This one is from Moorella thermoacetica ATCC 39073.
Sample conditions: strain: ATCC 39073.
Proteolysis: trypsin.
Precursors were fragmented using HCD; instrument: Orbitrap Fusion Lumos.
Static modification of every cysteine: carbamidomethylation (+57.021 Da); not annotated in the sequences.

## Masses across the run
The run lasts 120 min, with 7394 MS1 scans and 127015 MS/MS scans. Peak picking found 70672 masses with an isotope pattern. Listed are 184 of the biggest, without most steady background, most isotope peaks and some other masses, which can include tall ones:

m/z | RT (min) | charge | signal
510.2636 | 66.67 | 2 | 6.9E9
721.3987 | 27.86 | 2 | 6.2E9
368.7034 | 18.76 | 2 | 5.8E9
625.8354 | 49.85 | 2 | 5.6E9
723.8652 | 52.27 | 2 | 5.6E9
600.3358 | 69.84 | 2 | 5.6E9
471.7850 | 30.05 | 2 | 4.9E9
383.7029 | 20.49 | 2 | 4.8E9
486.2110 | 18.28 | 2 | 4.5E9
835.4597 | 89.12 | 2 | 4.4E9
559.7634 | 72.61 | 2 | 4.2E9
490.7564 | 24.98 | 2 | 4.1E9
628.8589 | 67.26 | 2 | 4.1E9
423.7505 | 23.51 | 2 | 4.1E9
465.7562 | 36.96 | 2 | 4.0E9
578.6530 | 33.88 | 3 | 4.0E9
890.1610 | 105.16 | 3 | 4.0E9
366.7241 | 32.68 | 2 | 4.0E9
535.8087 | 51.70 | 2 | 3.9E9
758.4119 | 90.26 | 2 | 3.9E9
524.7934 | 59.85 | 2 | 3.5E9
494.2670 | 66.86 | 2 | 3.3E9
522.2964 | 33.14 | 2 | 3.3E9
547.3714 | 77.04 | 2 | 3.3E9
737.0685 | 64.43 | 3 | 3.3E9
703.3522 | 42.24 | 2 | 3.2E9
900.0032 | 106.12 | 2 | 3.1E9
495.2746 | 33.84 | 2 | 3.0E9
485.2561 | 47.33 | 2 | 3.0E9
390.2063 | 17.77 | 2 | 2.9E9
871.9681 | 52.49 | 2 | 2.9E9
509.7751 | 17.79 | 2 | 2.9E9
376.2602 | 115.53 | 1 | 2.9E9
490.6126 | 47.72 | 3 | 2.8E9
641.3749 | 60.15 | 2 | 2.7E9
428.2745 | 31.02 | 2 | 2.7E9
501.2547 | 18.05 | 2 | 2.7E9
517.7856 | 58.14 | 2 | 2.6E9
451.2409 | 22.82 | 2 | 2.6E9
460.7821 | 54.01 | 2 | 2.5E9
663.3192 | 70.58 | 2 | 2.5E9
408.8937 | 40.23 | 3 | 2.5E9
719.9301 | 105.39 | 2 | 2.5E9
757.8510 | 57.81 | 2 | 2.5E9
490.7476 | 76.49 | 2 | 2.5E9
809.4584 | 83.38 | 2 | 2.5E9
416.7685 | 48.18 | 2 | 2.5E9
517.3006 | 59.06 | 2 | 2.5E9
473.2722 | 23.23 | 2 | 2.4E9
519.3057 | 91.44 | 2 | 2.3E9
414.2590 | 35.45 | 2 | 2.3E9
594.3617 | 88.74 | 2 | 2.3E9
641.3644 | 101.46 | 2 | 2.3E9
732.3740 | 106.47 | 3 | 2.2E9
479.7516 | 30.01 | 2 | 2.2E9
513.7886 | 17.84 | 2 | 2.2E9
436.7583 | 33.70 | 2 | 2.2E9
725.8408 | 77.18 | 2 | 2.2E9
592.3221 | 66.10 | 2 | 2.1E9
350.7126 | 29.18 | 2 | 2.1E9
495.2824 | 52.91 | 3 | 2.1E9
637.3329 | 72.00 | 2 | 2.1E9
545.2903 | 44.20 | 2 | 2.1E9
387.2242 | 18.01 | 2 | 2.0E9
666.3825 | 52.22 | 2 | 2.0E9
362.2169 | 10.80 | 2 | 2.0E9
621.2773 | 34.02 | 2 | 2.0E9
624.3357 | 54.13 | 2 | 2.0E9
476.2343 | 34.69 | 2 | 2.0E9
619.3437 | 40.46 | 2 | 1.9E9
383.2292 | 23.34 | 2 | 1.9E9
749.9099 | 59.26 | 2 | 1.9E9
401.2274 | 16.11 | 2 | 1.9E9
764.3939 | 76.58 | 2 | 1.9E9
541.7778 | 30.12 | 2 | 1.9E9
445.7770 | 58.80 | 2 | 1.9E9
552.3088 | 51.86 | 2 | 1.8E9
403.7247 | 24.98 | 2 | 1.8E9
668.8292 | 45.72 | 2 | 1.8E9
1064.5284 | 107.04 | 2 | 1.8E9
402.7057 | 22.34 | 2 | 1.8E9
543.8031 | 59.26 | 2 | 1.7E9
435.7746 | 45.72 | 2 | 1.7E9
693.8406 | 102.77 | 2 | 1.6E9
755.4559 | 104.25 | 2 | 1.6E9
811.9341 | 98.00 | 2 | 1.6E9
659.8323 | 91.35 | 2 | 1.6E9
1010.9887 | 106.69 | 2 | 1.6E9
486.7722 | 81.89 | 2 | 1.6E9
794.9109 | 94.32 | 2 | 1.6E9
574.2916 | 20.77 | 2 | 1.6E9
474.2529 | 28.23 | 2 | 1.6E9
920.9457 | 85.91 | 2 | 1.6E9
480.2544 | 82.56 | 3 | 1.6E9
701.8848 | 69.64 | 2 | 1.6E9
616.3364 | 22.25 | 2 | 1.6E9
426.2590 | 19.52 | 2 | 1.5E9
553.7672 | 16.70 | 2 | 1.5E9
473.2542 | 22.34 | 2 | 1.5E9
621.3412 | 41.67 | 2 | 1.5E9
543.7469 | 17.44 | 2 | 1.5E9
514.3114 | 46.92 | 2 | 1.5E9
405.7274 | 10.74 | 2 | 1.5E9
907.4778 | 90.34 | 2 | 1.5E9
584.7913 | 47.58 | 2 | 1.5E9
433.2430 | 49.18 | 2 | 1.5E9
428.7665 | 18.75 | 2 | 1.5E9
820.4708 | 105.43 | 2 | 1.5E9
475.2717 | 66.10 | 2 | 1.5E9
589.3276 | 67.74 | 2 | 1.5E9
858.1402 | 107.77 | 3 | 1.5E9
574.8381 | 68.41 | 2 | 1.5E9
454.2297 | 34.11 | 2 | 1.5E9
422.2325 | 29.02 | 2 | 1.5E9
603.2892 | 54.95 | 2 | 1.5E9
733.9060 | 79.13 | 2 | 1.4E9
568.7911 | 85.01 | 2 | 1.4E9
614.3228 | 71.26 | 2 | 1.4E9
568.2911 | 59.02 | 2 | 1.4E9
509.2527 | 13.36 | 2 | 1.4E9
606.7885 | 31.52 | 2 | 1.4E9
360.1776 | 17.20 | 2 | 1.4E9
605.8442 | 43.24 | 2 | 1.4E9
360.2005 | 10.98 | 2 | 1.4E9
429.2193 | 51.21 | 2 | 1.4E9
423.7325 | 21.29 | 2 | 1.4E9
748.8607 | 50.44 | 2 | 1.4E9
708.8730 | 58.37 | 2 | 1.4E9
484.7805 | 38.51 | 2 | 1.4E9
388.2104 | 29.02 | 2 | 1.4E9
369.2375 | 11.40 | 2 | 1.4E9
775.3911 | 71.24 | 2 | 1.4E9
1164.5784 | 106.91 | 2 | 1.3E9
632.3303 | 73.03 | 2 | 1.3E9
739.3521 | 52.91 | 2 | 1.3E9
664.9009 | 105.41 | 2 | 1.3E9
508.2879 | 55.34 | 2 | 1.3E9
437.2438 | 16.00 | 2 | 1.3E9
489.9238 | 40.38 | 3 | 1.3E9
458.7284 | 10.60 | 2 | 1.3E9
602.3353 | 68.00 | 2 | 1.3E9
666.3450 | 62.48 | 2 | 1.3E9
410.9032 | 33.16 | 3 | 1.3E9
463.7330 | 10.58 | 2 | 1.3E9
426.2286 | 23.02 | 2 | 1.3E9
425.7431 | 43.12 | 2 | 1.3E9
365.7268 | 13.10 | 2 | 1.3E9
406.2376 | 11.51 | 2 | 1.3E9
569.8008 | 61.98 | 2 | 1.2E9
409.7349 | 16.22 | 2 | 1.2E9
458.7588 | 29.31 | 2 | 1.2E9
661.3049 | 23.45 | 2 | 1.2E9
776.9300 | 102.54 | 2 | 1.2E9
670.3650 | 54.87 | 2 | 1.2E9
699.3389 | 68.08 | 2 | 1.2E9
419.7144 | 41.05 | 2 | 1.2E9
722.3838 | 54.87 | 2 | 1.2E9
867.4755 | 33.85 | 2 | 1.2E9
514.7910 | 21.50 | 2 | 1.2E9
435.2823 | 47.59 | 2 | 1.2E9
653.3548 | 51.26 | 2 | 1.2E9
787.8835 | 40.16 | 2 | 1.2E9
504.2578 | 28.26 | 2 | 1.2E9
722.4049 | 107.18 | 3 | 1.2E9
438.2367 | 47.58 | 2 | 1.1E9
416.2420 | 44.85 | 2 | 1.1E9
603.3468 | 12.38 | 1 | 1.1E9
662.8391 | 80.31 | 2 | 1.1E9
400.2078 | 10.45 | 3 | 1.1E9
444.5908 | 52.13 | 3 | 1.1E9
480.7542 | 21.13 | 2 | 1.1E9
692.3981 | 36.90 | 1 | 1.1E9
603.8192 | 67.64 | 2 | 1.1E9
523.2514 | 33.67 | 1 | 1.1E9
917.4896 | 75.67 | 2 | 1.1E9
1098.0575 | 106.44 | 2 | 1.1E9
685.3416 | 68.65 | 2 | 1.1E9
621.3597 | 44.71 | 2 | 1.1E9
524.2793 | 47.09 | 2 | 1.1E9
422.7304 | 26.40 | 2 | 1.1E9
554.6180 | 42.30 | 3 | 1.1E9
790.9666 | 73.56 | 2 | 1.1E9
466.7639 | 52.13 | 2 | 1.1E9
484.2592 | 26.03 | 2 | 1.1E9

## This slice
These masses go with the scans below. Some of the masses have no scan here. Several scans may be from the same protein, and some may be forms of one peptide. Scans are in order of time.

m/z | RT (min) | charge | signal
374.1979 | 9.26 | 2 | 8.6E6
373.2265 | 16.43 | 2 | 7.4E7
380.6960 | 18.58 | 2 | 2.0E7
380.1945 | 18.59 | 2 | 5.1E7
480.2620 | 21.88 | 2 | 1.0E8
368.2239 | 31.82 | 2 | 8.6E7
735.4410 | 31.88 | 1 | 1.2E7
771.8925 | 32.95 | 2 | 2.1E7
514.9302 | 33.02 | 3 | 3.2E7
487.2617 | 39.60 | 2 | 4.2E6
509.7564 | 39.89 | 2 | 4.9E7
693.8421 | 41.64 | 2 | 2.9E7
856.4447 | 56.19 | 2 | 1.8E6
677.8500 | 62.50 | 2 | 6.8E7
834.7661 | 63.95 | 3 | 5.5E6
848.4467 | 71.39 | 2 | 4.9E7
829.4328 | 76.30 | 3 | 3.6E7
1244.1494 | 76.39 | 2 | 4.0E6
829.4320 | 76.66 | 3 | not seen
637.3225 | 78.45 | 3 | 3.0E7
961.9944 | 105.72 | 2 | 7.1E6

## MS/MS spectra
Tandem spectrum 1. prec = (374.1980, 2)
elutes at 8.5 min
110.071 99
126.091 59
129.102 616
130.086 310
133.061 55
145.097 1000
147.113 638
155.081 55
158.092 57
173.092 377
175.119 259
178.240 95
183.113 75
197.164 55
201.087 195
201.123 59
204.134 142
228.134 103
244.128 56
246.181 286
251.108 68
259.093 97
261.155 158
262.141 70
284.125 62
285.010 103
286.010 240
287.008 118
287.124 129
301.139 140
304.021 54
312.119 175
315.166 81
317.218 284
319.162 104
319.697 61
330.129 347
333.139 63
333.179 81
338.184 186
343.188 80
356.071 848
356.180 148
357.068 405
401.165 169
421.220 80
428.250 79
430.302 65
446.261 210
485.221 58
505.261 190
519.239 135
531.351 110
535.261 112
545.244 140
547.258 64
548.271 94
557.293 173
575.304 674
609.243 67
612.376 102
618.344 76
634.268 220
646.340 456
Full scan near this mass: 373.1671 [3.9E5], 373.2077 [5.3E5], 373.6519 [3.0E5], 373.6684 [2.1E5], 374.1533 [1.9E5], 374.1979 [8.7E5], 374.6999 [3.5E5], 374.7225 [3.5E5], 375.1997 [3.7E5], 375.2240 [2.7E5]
Top hit: TAEEAVK
Conf.: 99%
From: Thiazole synthase (thiG, Q2RHX4)
What each peak is: 147.113 y1 +K, 246.181 y2 +V, 317.218 y3 +A, 446.261 y4 +E, 575.304 y5 +E, 646.340 y6 +A, 173.092 b2 +TA, 129.102 y1-H2O, 130.086 y1-NH3, 428.250 y4-H2O, 557.293 y5-H2O, 155.081 b2-H2O, 284.125 b3-H2O, 145.097 a2, 312.119 int AEE-H2O, 330.129 int AEE, 401.165 int AEEA

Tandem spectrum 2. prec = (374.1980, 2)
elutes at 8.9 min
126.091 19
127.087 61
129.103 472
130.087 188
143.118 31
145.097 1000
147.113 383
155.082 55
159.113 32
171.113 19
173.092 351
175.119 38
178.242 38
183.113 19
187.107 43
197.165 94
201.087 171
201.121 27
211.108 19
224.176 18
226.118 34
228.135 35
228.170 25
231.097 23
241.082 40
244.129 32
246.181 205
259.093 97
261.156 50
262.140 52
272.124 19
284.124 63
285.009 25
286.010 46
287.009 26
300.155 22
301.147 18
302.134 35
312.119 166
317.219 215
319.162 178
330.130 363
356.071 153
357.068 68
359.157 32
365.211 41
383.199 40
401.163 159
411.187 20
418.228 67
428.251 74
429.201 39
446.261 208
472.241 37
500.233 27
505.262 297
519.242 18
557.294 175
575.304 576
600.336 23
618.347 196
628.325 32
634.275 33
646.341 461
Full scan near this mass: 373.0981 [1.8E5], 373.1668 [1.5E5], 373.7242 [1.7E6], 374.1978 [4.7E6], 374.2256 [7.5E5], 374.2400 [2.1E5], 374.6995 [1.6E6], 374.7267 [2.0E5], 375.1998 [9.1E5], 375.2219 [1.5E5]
Same precursor as scan 1 and at about the same time. Shared peaks include that scan's b2, y1, y2, y3, y4, y5 and y6.
Top hit: TAEEAVK
Conf.: 99%
From: Thiazole synthase (thiG, Q2RHX4)
What each peak is: 147.113 y1 +K, 246.181 y2 +V, 317.219 y3 +A, 446.261 y4 +E, 575.304 y5 +E, 646.341 y6 +A, 173.092 b2 +TA, 302.134 b3 +E, 129.103 y1-H2O, 130.087 y1-NH3, 228.170 y2-H2O, 428.251 y4-H2O, 557.294 y5-H2O, 628.325 y6-H2O, 155.082 b2-H2O, 284.124 b3-H2O, 145.097 a2, 143.118 int AV-CO, 171.113 int AV, 201.087 int AE, 231.097 int EE-CO, 241.082 int EE-H2O, 259.093 int EE, 300.155 int EAV, 312.119 int AEE-H2O, 330.130 int AEE, 429.201 int EEAV
Likely also present: KISVGDK (2+, m/z 373.72): 262.140 y2, 319.162 y3, 418.228 y4, 505.262 y5, 600.336 b6, 618.347 y6

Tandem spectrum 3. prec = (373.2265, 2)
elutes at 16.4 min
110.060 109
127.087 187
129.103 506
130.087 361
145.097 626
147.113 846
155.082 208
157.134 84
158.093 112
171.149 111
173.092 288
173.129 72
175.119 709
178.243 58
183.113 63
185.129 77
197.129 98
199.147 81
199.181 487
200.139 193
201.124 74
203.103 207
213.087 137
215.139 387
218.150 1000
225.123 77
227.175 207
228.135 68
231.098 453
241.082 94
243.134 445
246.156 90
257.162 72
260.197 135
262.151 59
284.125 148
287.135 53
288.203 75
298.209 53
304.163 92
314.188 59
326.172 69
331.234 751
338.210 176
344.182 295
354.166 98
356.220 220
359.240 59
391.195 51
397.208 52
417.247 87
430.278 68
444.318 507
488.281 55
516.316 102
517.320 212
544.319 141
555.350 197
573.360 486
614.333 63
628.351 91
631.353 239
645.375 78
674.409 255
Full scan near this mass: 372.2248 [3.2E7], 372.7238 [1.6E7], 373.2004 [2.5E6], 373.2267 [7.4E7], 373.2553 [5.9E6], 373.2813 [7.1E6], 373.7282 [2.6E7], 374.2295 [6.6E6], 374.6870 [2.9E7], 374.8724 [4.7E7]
Top hit: ATEILAK
Conf.: 99%
From: Thiazole synthase (thiG, Q2RHX4)
What each peak is: 147.113 y1 +K, 218.150 y2 +A, 331.234 y3 +L, 444.318 y4 +I, 573.360 y5 +E, 674.409 y6 +T, 173.092 b2 +AT, 129.103 y1-H2O, 130.087 y1-NH3, 200.139 y2-H2O, 201.124 y2-NH3, 555.350 y5-H2O, 155.082 b2-H2O, 284.125 b3-H2O, 397.208 b4-H2O, 145.097 a2, 157.134 int LA-CO, 185.129 int LA, 199.181 int IL-CO, 203.103 int TE-CO, 213.087 int TE-H2O, 215.139 int EI-CO, 225.123 int EI-H2O, 227.175 int IL, 231.098 int TE, 243.134 int EI, 326.172 int TEI-H2O, 338.210 int EIL-H2O, 344.182 int TEI, 356.220 int EIL
Likely also present: LSNALAR (2+, m/z 372.72): 175.119 y1, 246.156 y2, 359.240 y3, 430.278 y4, 544.319 y5, 631.353 y6

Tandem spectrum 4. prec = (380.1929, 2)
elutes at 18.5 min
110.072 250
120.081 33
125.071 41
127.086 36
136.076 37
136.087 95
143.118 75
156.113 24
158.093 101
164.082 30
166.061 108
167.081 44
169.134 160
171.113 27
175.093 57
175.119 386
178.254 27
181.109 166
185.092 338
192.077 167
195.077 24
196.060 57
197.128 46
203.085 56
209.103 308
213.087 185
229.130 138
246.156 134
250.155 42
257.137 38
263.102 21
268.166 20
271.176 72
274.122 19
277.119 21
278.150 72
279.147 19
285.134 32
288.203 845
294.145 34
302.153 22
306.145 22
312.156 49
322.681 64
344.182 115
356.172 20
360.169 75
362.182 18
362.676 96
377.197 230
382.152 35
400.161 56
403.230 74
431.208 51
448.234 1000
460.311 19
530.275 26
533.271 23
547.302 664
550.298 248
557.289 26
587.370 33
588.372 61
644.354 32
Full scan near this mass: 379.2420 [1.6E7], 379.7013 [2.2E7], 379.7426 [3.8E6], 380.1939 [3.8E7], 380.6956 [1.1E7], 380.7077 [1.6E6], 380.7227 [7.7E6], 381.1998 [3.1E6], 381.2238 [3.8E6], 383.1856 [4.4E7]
Top hit: DPVAMAR
Conf.: 90%
From: Thiazole synthase (thiG, Q2RHX4)
What each peak is: 175.119 y1 +R, 246.156 y2 +A, 377.197 y3 +M, 448.234 y4 +A, 547.302 y5 +V, 644.354 y6 +P, 322.681 y6^2+, 213.087 b2 +DP, 312.156 b3 +V, 158.093 y1-NH3, 229.130 y2-NH3, 360.169 y3-NH3, 431.208 y4-NH3, 530.275 y5-NH3, 195.077 b2-H2O, 294.145 b3-H2O, 185.092 a2, 143.118 int VA-CO, 169.134 int PV-CO, 171.113 int VA, 197.128 int PV, 203.085 int AM, 268.166 int PVA, 274.122 int AMA, 302.153 int VAM

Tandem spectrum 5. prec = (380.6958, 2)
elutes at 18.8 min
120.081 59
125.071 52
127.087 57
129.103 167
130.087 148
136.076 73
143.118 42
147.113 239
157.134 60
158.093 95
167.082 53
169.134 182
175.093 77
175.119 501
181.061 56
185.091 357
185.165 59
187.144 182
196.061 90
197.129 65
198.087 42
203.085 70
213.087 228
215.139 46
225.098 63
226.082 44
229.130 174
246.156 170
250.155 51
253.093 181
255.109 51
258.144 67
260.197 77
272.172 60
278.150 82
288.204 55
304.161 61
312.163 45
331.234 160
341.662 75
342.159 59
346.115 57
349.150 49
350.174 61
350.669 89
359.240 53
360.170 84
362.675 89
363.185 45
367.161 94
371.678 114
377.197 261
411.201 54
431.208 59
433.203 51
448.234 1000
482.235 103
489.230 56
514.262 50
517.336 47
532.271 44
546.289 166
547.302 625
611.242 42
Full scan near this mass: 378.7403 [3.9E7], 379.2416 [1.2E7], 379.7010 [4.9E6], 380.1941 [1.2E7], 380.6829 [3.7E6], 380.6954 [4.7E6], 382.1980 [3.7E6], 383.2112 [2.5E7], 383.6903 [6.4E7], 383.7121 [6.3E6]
Top hit: DPVAMAR isolated at M+1
Conf.: 99%
From: Thiazole synthase (thiG, Q2RHX4)
What each peak is: 175.119 y1 +R, 246.156 y2 +A, 377.197 y3 +M, 448.234 y4 +A, 547.302 y5 +V, 213.087 b2 +DP, 158.093 y1-NH3, 229.130 y2-NH3, 360.170 y3-NH3, 431.208 y4-NH3, 185.091 a2, 371.678 parent-NH3^2+, 169.134 int PV-CO, 197.129 int PV, 203.085 int AM

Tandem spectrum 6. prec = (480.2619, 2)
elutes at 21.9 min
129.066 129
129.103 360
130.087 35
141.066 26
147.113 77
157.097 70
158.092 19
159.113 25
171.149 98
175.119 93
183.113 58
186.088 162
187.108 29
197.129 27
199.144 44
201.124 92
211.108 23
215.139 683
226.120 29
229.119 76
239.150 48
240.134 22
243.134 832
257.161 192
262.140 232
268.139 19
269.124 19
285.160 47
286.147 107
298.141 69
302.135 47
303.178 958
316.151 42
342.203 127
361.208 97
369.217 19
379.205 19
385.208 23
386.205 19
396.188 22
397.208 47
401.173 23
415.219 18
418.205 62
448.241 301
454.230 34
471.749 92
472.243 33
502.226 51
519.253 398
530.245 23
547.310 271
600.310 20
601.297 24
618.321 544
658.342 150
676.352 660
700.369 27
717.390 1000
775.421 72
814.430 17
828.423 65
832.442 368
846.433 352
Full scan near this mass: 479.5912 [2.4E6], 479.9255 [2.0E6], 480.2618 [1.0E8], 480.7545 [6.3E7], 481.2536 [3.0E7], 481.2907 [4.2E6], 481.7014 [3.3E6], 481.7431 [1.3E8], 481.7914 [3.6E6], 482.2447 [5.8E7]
Top hit: IEVVTDQR
Conf.: 99%
From: Thiazole synthase (thiG, Q2RHX4)
What each peak is: 175.119 y1 +R, 303.178 y2 +Q, 418.205 y3 +D, 519.253 y4 +T, 618.321 y5 +V, 717.390 y6 +V, 846.433 y7 +E, 243.134 b2 +IE, 342.203 b3 +V, 158.092 y1-NH3, 502.226 y4-NH3, 600.310 y5-H2O, 601.297 y5-NH3, 700.369 y6-NH3, 828.423 y7-H2O, 215.139 a2, 471.749 parent-NH3^2+, 171.149 int VV-CO, 183.113 int VT-H2O, 199.144 int VV, 201.124 int VT, 211.108 int EV-H2O, 229.119 int EV, 298.141 int VTD-H2O, 316.151 int VTD, 415.219 int VVTD
Likely also present: GAGVEVSVDK (2+, m/z 480.75): 129.066 b2, 147.113 y1, 186.088 b3, 262.140 y2, 361.208 y3, 448.241 y4, 547.310 y5, 676.352 y6, 775.421 y7, 832.442 y8

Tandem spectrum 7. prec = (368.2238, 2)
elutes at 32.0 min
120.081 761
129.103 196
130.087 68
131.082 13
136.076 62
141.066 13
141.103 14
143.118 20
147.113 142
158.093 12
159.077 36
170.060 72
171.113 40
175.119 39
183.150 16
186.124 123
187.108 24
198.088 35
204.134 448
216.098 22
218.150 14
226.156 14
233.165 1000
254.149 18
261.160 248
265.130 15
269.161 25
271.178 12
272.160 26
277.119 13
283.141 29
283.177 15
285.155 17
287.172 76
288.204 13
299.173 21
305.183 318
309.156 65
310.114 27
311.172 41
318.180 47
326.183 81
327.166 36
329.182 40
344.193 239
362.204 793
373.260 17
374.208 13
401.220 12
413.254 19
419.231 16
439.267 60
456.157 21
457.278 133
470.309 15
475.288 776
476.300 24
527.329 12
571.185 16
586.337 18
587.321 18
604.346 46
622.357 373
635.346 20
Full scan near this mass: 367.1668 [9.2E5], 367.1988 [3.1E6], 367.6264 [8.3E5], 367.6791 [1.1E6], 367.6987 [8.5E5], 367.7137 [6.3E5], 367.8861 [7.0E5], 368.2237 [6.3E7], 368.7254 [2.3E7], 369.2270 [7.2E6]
Top hit: LFIGTGK
Conf.: 99%
From: Thiazole synthase (thiG, Q2RHX4)
What each peak is: 147.113 y1 +K, 204.134 y2 +G, 305.183 y3 +T, 362.204 y4 +G, 475.288 y5 +I, 622.357 y6 +F, 261.160 b2 +LF, 129.103 y1-H2O, 130.087 y1-NH3, 186.124 y2-H2O, 187.108 y2-NH3, 287.172 y3-H2O, 344.193 y4-H2O, 457.278 y5-H2O, 604.346 y6-H2O, 413.254 b4-H2O, 233.165 a2, 131.082 int GT-CO, 141.066 int GT-H2O, 143.118 int IG-CO, 159.077 int GT, 171.113 int IG, 198.088 int GTG-H2O, 216.098 int GTG, 254.149 int IGT-H2O, 272.160 int IGT, 318.180 int FIG, 329.182 int IGTG, 419.231 int FIGT, 120.081 F immonium

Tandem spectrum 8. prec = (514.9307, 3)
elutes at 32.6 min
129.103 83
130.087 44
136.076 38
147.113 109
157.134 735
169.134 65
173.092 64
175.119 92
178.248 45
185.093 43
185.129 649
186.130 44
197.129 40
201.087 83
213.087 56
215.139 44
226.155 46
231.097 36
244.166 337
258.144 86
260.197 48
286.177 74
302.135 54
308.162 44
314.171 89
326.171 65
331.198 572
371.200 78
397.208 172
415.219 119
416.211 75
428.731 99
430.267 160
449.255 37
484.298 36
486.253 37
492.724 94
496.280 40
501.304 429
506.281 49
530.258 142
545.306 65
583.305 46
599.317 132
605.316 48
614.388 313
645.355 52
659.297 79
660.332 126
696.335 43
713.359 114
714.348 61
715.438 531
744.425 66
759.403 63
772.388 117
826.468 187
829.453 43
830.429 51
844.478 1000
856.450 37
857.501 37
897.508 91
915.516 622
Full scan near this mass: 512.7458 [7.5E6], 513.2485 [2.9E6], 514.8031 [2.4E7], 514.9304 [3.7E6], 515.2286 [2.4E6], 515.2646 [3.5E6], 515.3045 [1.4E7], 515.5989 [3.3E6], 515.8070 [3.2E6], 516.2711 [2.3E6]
Top hit: RVDLDNPQESELK
Conf.: 90%
From: Thiazole synthase (thiG, Q2RHX4)
What each peak is: 147.113 y1 +K, 260.197 y2 +L, 605.316 y5 +ESE, 830.429 y7 +PQ, 530.258 y9^2+ +DN, 371.200 b3 +RVD, 599.317 b5 +LD, 713.359 b6 +N, 129.103 y1-H2O, 130.087 y1-NH3, 696.335 b6-NH3
Likely also present: GDPVDEAGLR (2+, m/z 514.76): 175.119 y1, 545.306 y5, 660.332 y6, 759.403 y7, 856.450 y8

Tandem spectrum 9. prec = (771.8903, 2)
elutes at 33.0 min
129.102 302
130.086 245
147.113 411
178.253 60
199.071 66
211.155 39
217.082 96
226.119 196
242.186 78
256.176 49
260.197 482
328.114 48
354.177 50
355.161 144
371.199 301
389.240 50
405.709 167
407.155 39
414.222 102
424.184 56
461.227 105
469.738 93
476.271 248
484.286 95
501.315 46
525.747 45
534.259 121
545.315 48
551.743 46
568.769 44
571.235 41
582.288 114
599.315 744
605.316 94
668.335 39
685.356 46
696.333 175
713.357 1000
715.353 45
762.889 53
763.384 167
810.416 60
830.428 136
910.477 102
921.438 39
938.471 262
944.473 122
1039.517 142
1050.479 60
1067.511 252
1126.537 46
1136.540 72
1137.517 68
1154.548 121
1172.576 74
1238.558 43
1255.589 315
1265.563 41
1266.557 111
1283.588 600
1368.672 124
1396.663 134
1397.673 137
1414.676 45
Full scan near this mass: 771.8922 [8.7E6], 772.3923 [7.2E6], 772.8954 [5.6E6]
The same neutral mass as scan 8, at another charge and at about the same time. The peaks in common include that scan's b3, b5, b6, y1, y2, y5 and y7.
Top hit: RVDLDNPQESELK
Conf.: 99%
From: Thiazole synthase (thiG, Q2RHX4)
What each peak is: 147.113 y1 +K, 260.197 y2 +L, 389.240 y3 +E, 476.271 y4 +S, 605.316 y5 +E, 830.428 y7 +PQ, 944.473 y8 +N, 1172.576 y10 +LD, 256.176 b2 +RV, 371.199 b3 +D, 484.286 b4 +L, 599.315 b5 +D, 713.357 b6 +N, 810.416 b7 +P, 405.709 b7^2+, 938.471 b8 +Q, 469.738 b8^2+, 1067.511 b9 +E, 534.259 b9^2+, 1154.548 b10 +S, 1283.588 b11 +E, 1396.663 b12 +L, 129.102 y1-H2O, 130.086 y1-NH3, 242.186 y2-H2O, 1368.672 y12-H2O, 354.177 b3-NH3, 582.288 b5-NH3, 696.333 b6-NH3, 921.438 b8-NH3, 461.227 b8-NH3^2+, 1050.479 b9-NH3, 525.747 b9-NH3^2+, 1136.540 b10-H2O, 1137.517 b10-NH3, 568.769 b10-H2O^2+, 1265.563 b11-H2O, 1266.557 b11-NH3, 910.477 a8, 1039.517 a9, 1255.589 a11, 762.889 parent-H2O^2+, 763.384 parent-NH3^2+, 199.071 int ES-H2O, 217.082 int ES, 226.119 int PQ, 355.161 int PQE, 571.235 int PQESE, 1397.673 b12 iso1

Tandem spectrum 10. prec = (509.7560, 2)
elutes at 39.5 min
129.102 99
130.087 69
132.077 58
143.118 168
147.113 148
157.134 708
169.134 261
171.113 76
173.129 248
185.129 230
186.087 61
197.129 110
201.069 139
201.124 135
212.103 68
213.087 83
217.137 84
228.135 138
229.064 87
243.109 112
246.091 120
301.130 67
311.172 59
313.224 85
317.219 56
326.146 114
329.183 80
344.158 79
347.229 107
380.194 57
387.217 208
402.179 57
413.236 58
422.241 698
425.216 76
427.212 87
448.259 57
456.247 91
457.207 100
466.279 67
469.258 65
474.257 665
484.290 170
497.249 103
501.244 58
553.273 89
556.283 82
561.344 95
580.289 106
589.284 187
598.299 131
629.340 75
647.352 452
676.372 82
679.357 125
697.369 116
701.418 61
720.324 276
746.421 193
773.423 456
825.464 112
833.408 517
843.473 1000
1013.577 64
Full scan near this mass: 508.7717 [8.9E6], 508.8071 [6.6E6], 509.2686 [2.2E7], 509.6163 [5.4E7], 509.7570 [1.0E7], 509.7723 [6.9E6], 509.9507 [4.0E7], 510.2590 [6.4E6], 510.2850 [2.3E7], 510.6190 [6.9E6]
Top hit: MNPDLMVAK
Conf.: 90%
From: Thiazole synthase (thiG, Q2RHX4)
What each peak is: 147.113 y1 +K, 317.219 y3 +VA, 448.259 y4 +M, 561.344 y5 +L, 676.372 y6 +D, 773.423 y7 +P, 387.217 y7^2+, 246.091 b2 +MN, 129.102 y1-H2O, 130.087 y1-NH3, 201.124 y2-NH3, 229.064 b2-NH3, 501.244 parent-NH3^2+

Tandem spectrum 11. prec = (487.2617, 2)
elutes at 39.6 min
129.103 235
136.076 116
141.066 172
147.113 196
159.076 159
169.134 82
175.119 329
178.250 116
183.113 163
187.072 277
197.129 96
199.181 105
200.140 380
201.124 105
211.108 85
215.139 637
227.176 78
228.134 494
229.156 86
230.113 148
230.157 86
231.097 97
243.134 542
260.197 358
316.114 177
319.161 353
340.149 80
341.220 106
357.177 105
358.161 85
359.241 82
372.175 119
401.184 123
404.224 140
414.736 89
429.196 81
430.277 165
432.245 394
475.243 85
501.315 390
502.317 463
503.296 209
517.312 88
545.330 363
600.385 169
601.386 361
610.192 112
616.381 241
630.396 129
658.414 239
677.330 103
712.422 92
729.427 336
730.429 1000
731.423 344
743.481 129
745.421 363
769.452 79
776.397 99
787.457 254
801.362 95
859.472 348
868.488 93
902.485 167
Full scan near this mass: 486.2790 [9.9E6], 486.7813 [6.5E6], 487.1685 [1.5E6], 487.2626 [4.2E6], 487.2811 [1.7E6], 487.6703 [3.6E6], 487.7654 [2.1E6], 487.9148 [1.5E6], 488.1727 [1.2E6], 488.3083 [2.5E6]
Top hit: ADELIIGDK
Conf.: 90%
From: Thiazole synthase (thiG, Q2RHX4)
What each peak is: 147.113 y1 +K, 319.161 y3 +GD, 432.245 y4 +I, 545.330 y5 +I, 658.414 y6 +L, 787.457 y7 +E, 902.485 y8 +D, 187.072 b2 +AD, 316.114 b3 +E, 429.196 b4 +L, 129.103 y1-H2O, 769.452 y7-H2O, 159.076 a2, 340.149 int DEL-H2O, 358.161 int DEL
Likely also present: LEEVAAALR (2+, m/z 486.28): 175.119 y1, 243.134 b2, 359.241 y3, 372.175 b3, 430.277 y4, 501.315 y5, 600.385 y6, 729.427 y7

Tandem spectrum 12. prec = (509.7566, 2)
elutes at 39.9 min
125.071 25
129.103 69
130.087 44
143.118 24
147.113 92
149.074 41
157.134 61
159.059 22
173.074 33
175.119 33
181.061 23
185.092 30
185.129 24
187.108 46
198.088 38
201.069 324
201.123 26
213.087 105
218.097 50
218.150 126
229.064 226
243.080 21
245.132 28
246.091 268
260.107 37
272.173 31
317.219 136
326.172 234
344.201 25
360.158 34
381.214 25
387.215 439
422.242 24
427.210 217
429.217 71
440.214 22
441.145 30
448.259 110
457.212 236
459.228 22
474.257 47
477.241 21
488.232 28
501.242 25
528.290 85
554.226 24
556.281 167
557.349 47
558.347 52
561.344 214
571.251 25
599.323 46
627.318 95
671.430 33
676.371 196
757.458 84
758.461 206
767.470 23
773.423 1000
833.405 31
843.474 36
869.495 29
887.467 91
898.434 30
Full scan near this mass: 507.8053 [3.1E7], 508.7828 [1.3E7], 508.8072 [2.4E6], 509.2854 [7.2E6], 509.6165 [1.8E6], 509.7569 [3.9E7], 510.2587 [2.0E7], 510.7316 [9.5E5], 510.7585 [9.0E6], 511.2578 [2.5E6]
Same precursor as scan 10 and at about the same time. Recurring here: scan 10's b2, y1, y3, y4, y5, y6, y7 and y7^2+.
Top hit: MNPDLMVAK
Conf.: 99%
From: Thiazole synthase (thiG, Q2RHX4)
What each peak is: 147.113 y1 +K, 218.150 y2 +A, 317.219 y3 +V, 448.259 y4 +M, 561.344 y5 +L, 676.371 y6 +D, 773.423 y7 +P, 387.215 y7^2+, 887.467 y8 +N, 246.091 b2 +MN, 571.251 b5 +PDL, 129.103 y1-H2O, 130.087 y1-NH3, 201.123 y2-NH3, 229.064 b2-NH3, 441.145 b4-NH3, 554.226 b5-NH3, 218.097 a2, 501.242 parent-NH3^2+, 185.092 int PD-CO, 213.087 int PD, 245.132 int LM, 326.172 int PDL, 344.201 int LMV, 360.158 int DLM, 440.214 int NPDL, 457.212 int PDLM, 459.228 int DLMV, 556.281 int PDLMV, 627.318 int PDLMVA

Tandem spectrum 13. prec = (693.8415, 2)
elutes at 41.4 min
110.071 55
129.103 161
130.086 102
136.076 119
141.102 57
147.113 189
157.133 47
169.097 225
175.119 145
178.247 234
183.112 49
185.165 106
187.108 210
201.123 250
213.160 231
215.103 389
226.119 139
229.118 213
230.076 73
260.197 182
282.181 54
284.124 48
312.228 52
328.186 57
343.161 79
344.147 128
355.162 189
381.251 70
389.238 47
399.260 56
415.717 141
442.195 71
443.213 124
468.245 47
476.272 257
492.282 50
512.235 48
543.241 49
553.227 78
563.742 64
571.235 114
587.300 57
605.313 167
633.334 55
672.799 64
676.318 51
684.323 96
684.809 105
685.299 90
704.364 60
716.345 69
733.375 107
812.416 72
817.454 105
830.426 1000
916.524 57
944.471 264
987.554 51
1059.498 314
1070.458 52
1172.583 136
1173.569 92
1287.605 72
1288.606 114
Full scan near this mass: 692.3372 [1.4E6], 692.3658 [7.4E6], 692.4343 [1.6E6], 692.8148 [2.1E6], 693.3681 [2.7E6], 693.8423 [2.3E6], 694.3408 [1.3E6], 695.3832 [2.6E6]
Compared with scan 9, this peptide measures about 156.10 Da lighter. Recurring here: scan 9's y1, y2, y3, y4, y5, y7, y8 and y10. Moved by the same mass: that scan's b3 to 215.103 (b2 here), b4 to 328.186 (b3 here), b5 to 443.213 (b4 here).
Top hit: VDLDNPQESELK
Conf.: 99%
From: Thiazole synthase (thiG, Q2RHX4)
What each peak is: 147.113 y1 +K, 260.197 y2 +L, 389.238 y3 +E, 476.272 y4 +S, 605.313 y5 +E, 733.375 y6 +Q, 830.426 y7 +P, 415.717 y7^2+, 944.471 y8 +N, 1059.498 y9 +D, 1172.583 y10 +L, 1287.605 y11 +D, 215.103 b2 +VD, 328.186 b3 +L, 443.213 b4 +D, 129.103 y1-H2O, 130.086 y1-NH3, 587.300 y5-H2O, 716.345 y6-NH3, 812.416 y7-H2O, 187.108 a2, 201.123 int DL-CO, 226.119 int PQ, 229.118 int DL, 230.076 int DN, 343.161 int LDN, 344.147 int DLD, 355.162 int PQE, 442.195 int PQES, 571.235 int PQESE, 684.323 int PQESEL, 1288.606 y11 iso1

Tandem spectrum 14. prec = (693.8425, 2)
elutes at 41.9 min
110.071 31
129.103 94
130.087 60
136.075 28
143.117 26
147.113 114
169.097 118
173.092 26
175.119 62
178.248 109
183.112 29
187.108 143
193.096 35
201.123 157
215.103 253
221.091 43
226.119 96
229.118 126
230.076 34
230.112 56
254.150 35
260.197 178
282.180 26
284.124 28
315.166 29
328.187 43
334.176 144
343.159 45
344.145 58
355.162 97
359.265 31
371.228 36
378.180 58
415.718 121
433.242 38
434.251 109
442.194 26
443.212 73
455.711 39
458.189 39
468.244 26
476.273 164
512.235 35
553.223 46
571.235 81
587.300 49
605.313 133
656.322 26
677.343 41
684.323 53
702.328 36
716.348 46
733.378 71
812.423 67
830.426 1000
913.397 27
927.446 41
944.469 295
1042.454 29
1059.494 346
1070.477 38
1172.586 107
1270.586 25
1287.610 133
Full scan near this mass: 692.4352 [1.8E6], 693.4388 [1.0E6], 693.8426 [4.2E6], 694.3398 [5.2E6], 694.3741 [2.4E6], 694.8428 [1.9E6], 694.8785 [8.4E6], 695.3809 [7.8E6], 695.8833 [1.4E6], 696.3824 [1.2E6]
Same precursor as scan 13. Shared peaks include that scan's y5, y6, y7, y7^2+, y8, y9, y10 and y11.
Top hit: VDLDNPQESELK
Conf.: 99%
From: Thiazole synthase (thiG, Q2RHX4)
What each peak is: 147.113 y1 +K, 260.197 y2 +L, 476.273 y4 +SE, 605.313 y5 +E, 733.378 y6 +Q, 830.426 y7 +P, 415.718 y7^2+, 944.469 y8 +N, 1059.494 y9 +D, 1172.586 y10 +L, 1287.610 y11 +D, 215.103 b2 +VD, 328.187 b3 +L, 443.212 b4 +D, 129.103 y1-H2O, 130.087 y1-NH3, 371.228 y3-H2O, 587.300 y5-H2O, 716.348 y6-NH3, 812.423 y7-H2O, 927.446 y8-NH3, 1270.586 y11-NH3, 187.108 a2, 201.123 int DL-CO, 226.119 int PQ, 229.118 int DL, 230.076 int DN, 343.159 int LDN, 344.145 int DLD, 355.162 int PQE, 442.194 int PQES, 458.189 int DLDN, 571.235 int PQESE, 684.323 int PQESEL

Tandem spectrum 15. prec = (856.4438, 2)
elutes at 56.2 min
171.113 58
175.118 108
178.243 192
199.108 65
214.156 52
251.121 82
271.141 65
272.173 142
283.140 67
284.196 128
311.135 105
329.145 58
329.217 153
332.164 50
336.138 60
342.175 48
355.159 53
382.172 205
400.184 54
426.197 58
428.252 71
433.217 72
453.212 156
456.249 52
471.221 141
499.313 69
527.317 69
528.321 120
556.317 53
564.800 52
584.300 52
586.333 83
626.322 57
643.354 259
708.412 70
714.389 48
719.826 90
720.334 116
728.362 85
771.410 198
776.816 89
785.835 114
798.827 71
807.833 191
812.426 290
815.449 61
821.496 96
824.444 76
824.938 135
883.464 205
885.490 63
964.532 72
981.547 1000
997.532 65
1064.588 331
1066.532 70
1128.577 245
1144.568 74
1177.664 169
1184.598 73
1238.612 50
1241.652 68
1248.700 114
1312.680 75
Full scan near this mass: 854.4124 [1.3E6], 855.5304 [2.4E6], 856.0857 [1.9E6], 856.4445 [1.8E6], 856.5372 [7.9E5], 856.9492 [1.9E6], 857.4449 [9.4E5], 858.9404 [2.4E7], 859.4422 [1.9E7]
Top hit: EAGAAAIM[Oxidation]PLGAPIGSNR
Conf.: 99%
From: Thiazole synthase (thiG, Q2RHX4)
What each peak is: 175.118 y1 +R, 433.217 y4 +GSN, 643.354 y6 +PI, 714.389 y7 +A, 771.410 y8 +G, 981.547 y10 +PL, 1128.577 y11 +M[Oxidation], 564.800 y11^2+, 1241.652 y12 +I, 1312.680 y13 +A, 329.145 b4, 400.184 b5 +A, 471.221 b6 +A, 584.300 b7 +I, 626.322 y6-NH3, 964.532 y10-NH3, 1064.588 y11-CH4SO, 1177.664 y12-CH4SO, 1248.700 y13-CH4SO, 311.135 b4-H2O, 382.172 b5-H2O, 453.212 b6-H2O, 824.444 parent-CH4SO^2+, 171.113 int LG, 271.141 int AGAA, 332.164 int AIM[Oxidation]

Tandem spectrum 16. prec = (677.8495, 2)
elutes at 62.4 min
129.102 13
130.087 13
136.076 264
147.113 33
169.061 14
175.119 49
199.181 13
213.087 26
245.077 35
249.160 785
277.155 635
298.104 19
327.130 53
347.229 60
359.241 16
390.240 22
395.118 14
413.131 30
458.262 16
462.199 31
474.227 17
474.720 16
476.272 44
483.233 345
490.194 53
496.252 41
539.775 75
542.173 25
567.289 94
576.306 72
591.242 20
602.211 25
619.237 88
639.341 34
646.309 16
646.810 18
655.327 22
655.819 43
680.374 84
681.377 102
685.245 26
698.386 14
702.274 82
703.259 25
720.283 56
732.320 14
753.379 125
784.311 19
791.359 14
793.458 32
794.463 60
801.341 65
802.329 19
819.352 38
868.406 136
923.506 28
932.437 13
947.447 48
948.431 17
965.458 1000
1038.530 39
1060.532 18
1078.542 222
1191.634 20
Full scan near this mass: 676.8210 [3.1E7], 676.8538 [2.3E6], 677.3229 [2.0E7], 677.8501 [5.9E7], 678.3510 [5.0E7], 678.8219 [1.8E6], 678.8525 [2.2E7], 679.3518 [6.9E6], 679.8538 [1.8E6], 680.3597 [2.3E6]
Top hit: YLLPDNYETVK
Conf.: 99%
From: Thiazole synthase (thiG, Q2RHX4)
What each peak is: 147.113 y1 +K, 347.229 y3 +TV, 476.272 y4 +E, 639.341 y5 +Y, 753.379 y6 +N, 868.406 y7 +D, 965.458 y8 +P, 483.233 y8^2+, 1078.542 y9 +L, 539.775 y9^2+, 1191.634 y10 +L, 277.155 b2 +YL, 390.240 b3 +L, 129.102 y1-H2O, 130.087 y1-NH3, 458.262 y4-H2O, 947.447 y8-H2O, 948.431 y8-NH3, 474.227 y8-H2O^2+, 474.720 y8-NH3^2+, 1060.532 y9-H2O, 249.160 a2, 213.087 int PD, 327.130 int PDN, 490.194 int PDNY, 619.237 int PDNYE, 720.283 int PDNYET, 136.076 Y immonium
Likely also present: EGEDELLASAYR (2+, m/z 676.82): 175.119 y1, 496.252 y4, 567.289 y5, 680.374 y6, 793.458 y7

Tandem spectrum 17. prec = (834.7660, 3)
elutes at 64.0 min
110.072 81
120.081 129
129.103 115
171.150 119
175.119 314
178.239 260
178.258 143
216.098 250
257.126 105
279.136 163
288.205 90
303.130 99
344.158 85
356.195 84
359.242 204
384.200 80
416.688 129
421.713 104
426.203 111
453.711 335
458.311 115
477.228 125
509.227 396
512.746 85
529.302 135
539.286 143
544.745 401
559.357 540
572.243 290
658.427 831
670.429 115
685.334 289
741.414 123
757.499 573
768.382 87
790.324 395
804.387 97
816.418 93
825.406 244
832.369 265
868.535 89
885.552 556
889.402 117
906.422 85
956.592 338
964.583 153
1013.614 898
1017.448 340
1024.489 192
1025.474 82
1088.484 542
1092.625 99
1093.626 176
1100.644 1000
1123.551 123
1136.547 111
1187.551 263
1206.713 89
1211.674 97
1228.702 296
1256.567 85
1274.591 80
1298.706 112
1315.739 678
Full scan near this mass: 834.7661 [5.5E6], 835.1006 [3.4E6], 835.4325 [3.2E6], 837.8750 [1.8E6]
Top hit: FASHEIM[Oxidation]GQAVSQSGAQVVTVALR
Conf.: 50%
Competing matches: FASHELM[Oxidation]GQAVSQSGAQVVTVALR (prob. 50%)
Mass alone cannot separate the I and L versions.
From: Thiazole synthase (thiG, Q2RHX4)
What each peak is, assuming the first: 175.119 y1 +R, 288.205 y2 +L, 359.242 y3 +A, 458.311 y4 +V, 559.357 y5 +T, 658.427 y6 +V, 757.499 y7 +V, 885.552 y8 +Q, 956.592 y9 +A, 1013.614 y10 +G, 1100.644 y11 +S, 1228.702 y12 +Q, 1315.739 y13 +S, 572.243 b5, 685.334 b6 +I, 832.369 b7 +M[Oxidation], 416.688 b7^2+, 1017.448 b9 +GQ, 509.227 b9^2+, 1088.484 b10 +A, 544.745 b10^2+, 1187.551 b11 +V, 1274.591 b12 +S, 868.535 y8-NH3, 1211.674 y12-NH3, 1298.706 y13-NH3, 1024.489 b10-CH4SO, 1123.551 b11-CH4SO, 1256.567 b12-H2O, 216.098 int SQ, 257.126 int GQA, 303.130 int SQS, 344.158 int QSGA, 356.195 int GQAV, 110.072 H immonium, 120.081 F immonium

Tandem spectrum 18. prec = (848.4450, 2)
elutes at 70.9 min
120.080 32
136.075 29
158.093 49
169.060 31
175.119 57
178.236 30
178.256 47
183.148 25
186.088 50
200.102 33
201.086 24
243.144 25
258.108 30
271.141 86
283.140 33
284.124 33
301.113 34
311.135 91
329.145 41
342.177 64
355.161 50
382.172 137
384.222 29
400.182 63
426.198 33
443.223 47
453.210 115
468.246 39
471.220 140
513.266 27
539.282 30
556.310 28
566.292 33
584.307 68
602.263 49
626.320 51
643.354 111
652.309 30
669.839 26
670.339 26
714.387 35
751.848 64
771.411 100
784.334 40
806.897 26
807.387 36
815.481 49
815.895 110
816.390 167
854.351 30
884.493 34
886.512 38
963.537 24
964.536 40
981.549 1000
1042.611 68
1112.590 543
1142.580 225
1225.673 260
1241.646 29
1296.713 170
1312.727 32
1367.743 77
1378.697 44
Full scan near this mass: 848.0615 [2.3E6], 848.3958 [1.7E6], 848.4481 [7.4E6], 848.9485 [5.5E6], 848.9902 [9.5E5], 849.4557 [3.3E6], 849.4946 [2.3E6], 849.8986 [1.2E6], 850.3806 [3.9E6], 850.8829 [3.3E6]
Compared with scan 15, the neutral mass is about 16.00 Da lighter. Shared peaks include that scan's b5, b6, b7, y1, y6, y7, y8 and y10. Moved by the same mass: scan 15's y11 to 1112.590, y12 to 1225.673.
Top hit: EAGAAAIMPLGAPIGSNR
Conf.: 99%
From: Thiazole synthase (thiG, Q2RHX4)
What each peak is: 175.119 y1 +R, 643.354 y6, 714.387 y7 +A, 771.411 y8 +G, 884.493 y9 +L, 981.549 y10 +P, 1112.590 y11 +M, 1225.673 y12 +I, 1296.713 y13 +A, 1367.743 y14 +A, 201.086 b2 +EA, 258.108 b3 +G, 329.145 b4 +A, 400.182 b5 +A, 471.220 b6 +A, 584.307 b7 +I, 158.093 y1-NH3, 626.320 y6-NH3, 963.537 y10-H2O, 964.536 y10-NH3, 311.135 b4-H2O, 382.172 b5-H2O, 453.210 b6-H2O, 566.292 b7-H2O, 443.223 a6, 556.310 a7, 200.102 int AGA, 271.141 int AGAA

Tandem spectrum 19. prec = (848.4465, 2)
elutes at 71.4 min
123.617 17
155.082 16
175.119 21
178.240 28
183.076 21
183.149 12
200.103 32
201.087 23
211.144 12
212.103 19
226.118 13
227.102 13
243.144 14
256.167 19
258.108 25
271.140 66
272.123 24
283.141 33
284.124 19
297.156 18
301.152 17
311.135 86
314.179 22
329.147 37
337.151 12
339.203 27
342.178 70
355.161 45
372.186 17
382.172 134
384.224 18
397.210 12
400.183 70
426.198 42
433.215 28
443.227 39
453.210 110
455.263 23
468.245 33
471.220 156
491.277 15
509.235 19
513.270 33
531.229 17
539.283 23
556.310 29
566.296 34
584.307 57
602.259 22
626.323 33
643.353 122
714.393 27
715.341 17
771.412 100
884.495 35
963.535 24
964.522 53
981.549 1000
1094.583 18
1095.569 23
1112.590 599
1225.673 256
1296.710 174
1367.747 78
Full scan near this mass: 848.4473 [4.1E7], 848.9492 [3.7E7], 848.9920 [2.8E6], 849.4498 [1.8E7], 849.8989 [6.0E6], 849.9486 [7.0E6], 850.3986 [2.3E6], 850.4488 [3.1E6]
Same precursor as scan 18 and at about the same time. Shared peaks include that scan's y7, y8, y9, y10, y11, y12, y13 and y14.
Top hit: EAGAAAIMPLGAPIGSNR
Conf.: 99%
From: Thiazole synthase (thiG, Q2RHX4)
What each peak is: 175.119 y1 +R, 433.215 y4 +GSN, 643.353 y6 +PI, 714.393 y7 +A, 771.412 y8 +G, 884.495 y9 +L, 981.549 y10 +P, 491.277 y10^2+, 1112.590 y11 +M, 1225.673 y12 +I, 1296.710 y13 +A, 1367.747 y14 +A, 201.087 b2 +EA, 258.108 b3 +G, 329.147 b4 +A, 400.183 b5 +A, 471.220 b6 +A, 584.307 b7 +I, 715.341 b8 +M, 626.323 y6-NH3, 963.535 y10-H2O, 964.522 y10-NH3, 1094.583 y11-H2O, 1095.569 y11-NH3, 183.076 b2-H2O, 311.135 b4-H2O, 382.172 b5-H2O, 453.210 b6-H2O, 566.296 b7-H2O, 301.152 a4, 372.186 a5, 443.227 a6, 556.310 a7, 183.149 int PL-CO, 200.103 int AGA, 211.144 int PL, 226.118 int GAP, 256.167 int AAI, 271.140 int AGAA, 339.203 int PLGA

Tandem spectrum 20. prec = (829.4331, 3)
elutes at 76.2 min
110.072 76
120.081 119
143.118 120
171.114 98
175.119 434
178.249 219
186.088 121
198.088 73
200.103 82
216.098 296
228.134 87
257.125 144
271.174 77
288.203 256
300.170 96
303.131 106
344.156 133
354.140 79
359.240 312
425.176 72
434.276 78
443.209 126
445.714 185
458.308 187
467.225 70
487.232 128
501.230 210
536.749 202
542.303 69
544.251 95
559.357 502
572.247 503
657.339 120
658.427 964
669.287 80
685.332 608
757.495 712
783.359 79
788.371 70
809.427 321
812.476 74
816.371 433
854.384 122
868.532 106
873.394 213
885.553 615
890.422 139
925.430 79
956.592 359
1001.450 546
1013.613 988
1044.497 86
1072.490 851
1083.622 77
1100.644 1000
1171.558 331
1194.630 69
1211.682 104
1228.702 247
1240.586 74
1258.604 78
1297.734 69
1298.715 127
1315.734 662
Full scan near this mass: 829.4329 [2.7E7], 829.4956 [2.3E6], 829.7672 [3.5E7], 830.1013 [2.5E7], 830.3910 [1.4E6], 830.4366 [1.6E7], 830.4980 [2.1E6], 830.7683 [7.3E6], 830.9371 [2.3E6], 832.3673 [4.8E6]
Top hit: FASHEIMGQAVSQSGAQVVTVALR
Conf.: 50%
Competing matches: FASHELMGQAVSQSGAQVVTVALR (prob. 50%)
Mass alone cannot separate the I and L versions.
From: Thiazole synthase (thiG, Q2RHX4)
What each peak is, assuming the first: 175.119 y1 +R, 288.203 y2 +L, 359.240 y3 +A, 458.308 y4 +V, 559.357 y5 +T, 658.427 y6 +V, 757.495 y7 +V, 885.553 y8 +Q, 956.592 y9 +A, 1013.613 y10 +G, 1100.644 y11 +S, 1228.702 y12 +Q, 1315.734 y13 +S, 443.209 b4, 572.247 b5 +E, 685.332 b6 +I, 816.371 b7 +M, 873.394 b8 +G, 1001.450 b9 +Q, 501.230 b9^2+, 1072.490 b10 +A, 536.749 b10^2+, 1171.558 b11 +V, 271.174 y2-NH3, 868.532 y8-NH3, 434.276 y8-H2O^2+, 1083.622 y11-NH3, 1211.682 y12-NH3, 1297.734 y13-H2O, 1298.715 y13-NH3, 1240.586 b12-H2O, 544.251 a5, 657.339 a6, 1044.497 a10, 143.118 int AV-CO, 171.114 int AV, 186.088 int GQ, 198.088 int SQ-H2O, 200.103 int QA, 216.098 int SQ, 228.134 int QV, 257.125 int GQA, 303.131 int SQS, 344.156 int QSGA, 354.140 int SHE, 425.176 int ASHE, 467.225 int SHEI, 110.072 H immonium, 120.081 F immonium

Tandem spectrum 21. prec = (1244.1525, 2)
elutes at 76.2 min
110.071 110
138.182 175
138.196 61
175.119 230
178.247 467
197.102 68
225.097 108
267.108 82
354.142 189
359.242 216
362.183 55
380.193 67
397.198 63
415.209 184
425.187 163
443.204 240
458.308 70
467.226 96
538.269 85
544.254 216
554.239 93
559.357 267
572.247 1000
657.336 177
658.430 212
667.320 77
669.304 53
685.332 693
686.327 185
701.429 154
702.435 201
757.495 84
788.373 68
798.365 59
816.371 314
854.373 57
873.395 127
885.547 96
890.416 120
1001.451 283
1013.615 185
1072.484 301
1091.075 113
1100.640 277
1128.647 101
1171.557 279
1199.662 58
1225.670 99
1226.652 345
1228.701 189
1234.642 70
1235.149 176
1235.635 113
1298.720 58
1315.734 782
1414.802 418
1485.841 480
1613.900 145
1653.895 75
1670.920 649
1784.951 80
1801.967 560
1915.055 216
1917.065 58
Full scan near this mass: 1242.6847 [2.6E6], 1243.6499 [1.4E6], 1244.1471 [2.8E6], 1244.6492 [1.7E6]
Top hit: FASHEIMGQAVSQSGAQVVTVALR isolated at M+1
Conf.: 50%
Competing matches: FASHELMGQAVSQSGAQVVTVALR isolated at M+1 (prob. 50%)
Mass alone cannot separate the I and L versions.
From: Thiazole synthase (thiG, Q2RHX4)
What each peak is, assuming the first: 175.119 y1 +R, 359.242 y3 +AL, 458.308 y4 +V, 559.357 y5 +T, 658.430 y6 +V, 757.495 y7 +V, 885.547 y8 +Q, 1013.615 y10 +GA, 1100.640 y11 +S, 1228.701 y12 +Q, 1315.734 y13 +S, 1414.802 y14 +V, 1485.841 y15 +A, 1613.900 y16 +Q, 1670.920 y17 +G, 1801.967 y18 +M, 1915.055 y19 +I, 1091.075 y21^2+ +HE, 443.204 b4, 572.247 b5 +E, 685.332 b6 +I, 816.371 b7 +M, 873.395 b8 +G, 1001.451 b9 +Q, 1072.484 b10 +A, 1171.557 b11 +V, 1653.895 y17-NH3, 554.239 b5-H2O, 667.320 b6-H2O, 798.365 b7-H2O, 415.209 a4, 544.254 a5, 657.336 a6, 788.373 a7, 1234.642 parent-H2O^2+, 197.102 int SH-CO, 225.097 int SH, 267.108 int HE, 354.142 int SHE, 362.183 int HEI-H2O, 380.193 int HEI, 467.226 int SHEI, 110.071 H immonium, 1235.149 parent-H2O^2+ iso1

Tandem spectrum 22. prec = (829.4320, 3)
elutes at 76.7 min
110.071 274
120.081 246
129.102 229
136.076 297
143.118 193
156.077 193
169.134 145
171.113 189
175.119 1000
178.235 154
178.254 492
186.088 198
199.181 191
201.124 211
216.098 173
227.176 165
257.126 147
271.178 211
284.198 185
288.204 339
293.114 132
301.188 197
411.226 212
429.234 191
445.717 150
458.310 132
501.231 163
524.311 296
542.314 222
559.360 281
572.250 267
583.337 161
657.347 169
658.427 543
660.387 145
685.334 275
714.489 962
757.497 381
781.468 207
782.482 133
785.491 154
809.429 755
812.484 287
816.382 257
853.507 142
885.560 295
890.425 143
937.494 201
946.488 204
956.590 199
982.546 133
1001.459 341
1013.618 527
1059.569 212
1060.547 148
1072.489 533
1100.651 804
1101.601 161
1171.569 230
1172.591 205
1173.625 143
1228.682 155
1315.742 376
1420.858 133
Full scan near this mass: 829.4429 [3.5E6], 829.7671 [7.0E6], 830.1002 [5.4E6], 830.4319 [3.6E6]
Top hit: FASHEIMGQAVSQSGAQVVTVALR
Conf.: 50%
Competing matches: FASHELMGQAVSQSGAQVVTVALR (prob. 50%)
Mass alone cannot separate the I and L versions.
From: Thiazole synthase (thiG, Q2RHX4)
What each peak is, assuming the first: 175.119 y1 +R, 288.204 y2 +L, 458.310 y4 +VA, 559.360 y5 +T, 658.427 y6 +V, 757.497 y7 +V, 885.560 y8 +Q, 956.590 y9 +A, 1013.618 y10 +G, 1100.651 y11 +S, 1315.742 y13 +SQ, 572.250 b5, 685.334 b6 +I, 816.382 b7 +M, 1001.459 b9 +GQ, 501.231 b9^2+, 1072.489 b10 +A, 1171.569 b11 +V, 271.178 y2-NH3, 542.314 y11-NH3^2+, 143.118 int AV-CO, 171.113 int AV, 186.088 int GQ, 201.124 int VT, 216.098 int SQ, 257.126 int GQA, 284.198 int VAL, 110.071 H immonium, 120.081 F immonium

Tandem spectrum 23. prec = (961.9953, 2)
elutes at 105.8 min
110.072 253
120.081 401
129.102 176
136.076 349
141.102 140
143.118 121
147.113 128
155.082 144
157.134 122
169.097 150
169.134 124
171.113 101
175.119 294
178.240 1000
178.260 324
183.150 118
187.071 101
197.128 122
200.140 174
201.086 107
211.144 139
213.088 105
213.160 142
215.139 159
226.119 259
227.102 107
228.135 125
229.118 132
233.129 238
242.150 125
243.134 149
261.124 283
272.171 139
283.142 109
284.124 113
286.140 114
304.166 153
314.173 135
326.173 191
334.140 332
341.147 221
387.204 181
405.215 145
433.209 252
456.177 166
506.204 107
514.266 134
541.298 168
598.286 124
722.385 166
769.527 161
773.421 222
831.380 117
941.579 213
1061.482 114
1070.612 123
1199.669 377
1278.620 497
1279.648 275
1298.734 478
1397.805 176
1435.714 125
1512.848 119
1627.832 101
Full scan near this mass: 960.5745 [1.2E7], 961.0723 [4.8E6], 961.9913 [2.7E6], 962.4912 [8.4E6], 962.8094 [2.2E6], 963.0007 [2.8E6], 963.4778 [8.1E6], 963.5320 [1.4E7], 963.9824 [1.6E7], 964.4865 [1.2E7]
Top hit: EGFVVLPYMNPDLMVAK
Conf.: 90%
From: Thiazole synthase (thiG, Q2RHX4)
What each peak is: 147.113 y1 +K, 773.421 y7, 1278.620 y11, 187.071 b2 +EG, 334.140 b3 +F, 433.209 b4 +V, 129.102 y1-H2O, 200.140 y2-H2O, 514.266 b5-H2O, 405.215 a4, 120.081 F immonium, 136.076 Y immonium

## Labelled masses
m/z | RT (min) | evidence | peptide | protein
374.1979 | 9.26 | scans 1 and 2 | TAEEAVK | thiG
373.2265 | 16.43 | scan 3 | ATEILAK | thiG
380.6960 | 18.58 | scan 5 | DPVAMAR isolated at M+1 | thiG
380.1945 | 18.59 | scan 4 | DPVAMAR | thiG
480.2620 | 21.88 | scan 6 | IEVVTDQR | thiG
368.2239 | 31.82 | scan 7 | LFIGTGK | thiG
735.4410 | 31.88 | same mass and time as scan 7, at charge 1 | LFIGTGK | thiG
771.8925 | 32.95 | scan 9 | RVDLDNPQESELK | thiG
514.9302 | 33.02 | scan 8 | RVDLDNPQESELK | thiG
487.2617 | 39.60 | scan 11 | ADELIIGDK | thiG
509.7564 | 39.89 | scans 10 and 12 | MNPDLMVAK | thiG
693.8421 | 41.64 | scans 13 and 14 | VDLDNPQESELK | thiG
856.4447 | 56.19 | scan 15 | EAGAAAIM[Oxidation]PLGAPIGSNR | thiG
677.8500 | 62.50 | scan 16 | YLLPDNYETVK | thiG
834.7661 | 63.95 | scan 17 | FASHEIM[Oxidation]GQAVSQSGAQVVTVALR (I or L uncertain) | thiG
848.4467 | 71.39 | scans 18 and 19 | EAGAAAIMPLGAPIGSNR | thiG
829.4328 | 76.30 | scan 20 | FASHEIMGQAVSQSGAQVVTVALR (I or L uncertain) | thiG
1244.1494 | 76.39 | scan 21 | FASHEIMGQAVSQSGAQVVTVALR isolated at M+1 (I or L uncertain) | thiG
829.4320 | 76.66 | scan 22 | FASHEIMGQAVSQSGAQVVTVALR (I or L uncertain) | thiG
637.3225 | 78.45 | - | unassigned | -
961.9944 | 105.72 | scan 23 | EGFVVLPYMNPDLMVAK | thiG

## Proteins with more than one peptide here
- Scans 1, 2, 3, 4, 5, 6, 7, 8, 9, 10, 11, 12, 13, 14, 15, 16, 17, 18, 19, 20, 21, 22 and 23: 13 peptides of Thiazole synthase (thiG, Q2RHX4). These scans cover residues 2-10, 16-59, 76-82, 98-140, 144-161 and 214-220 of its 255 residues.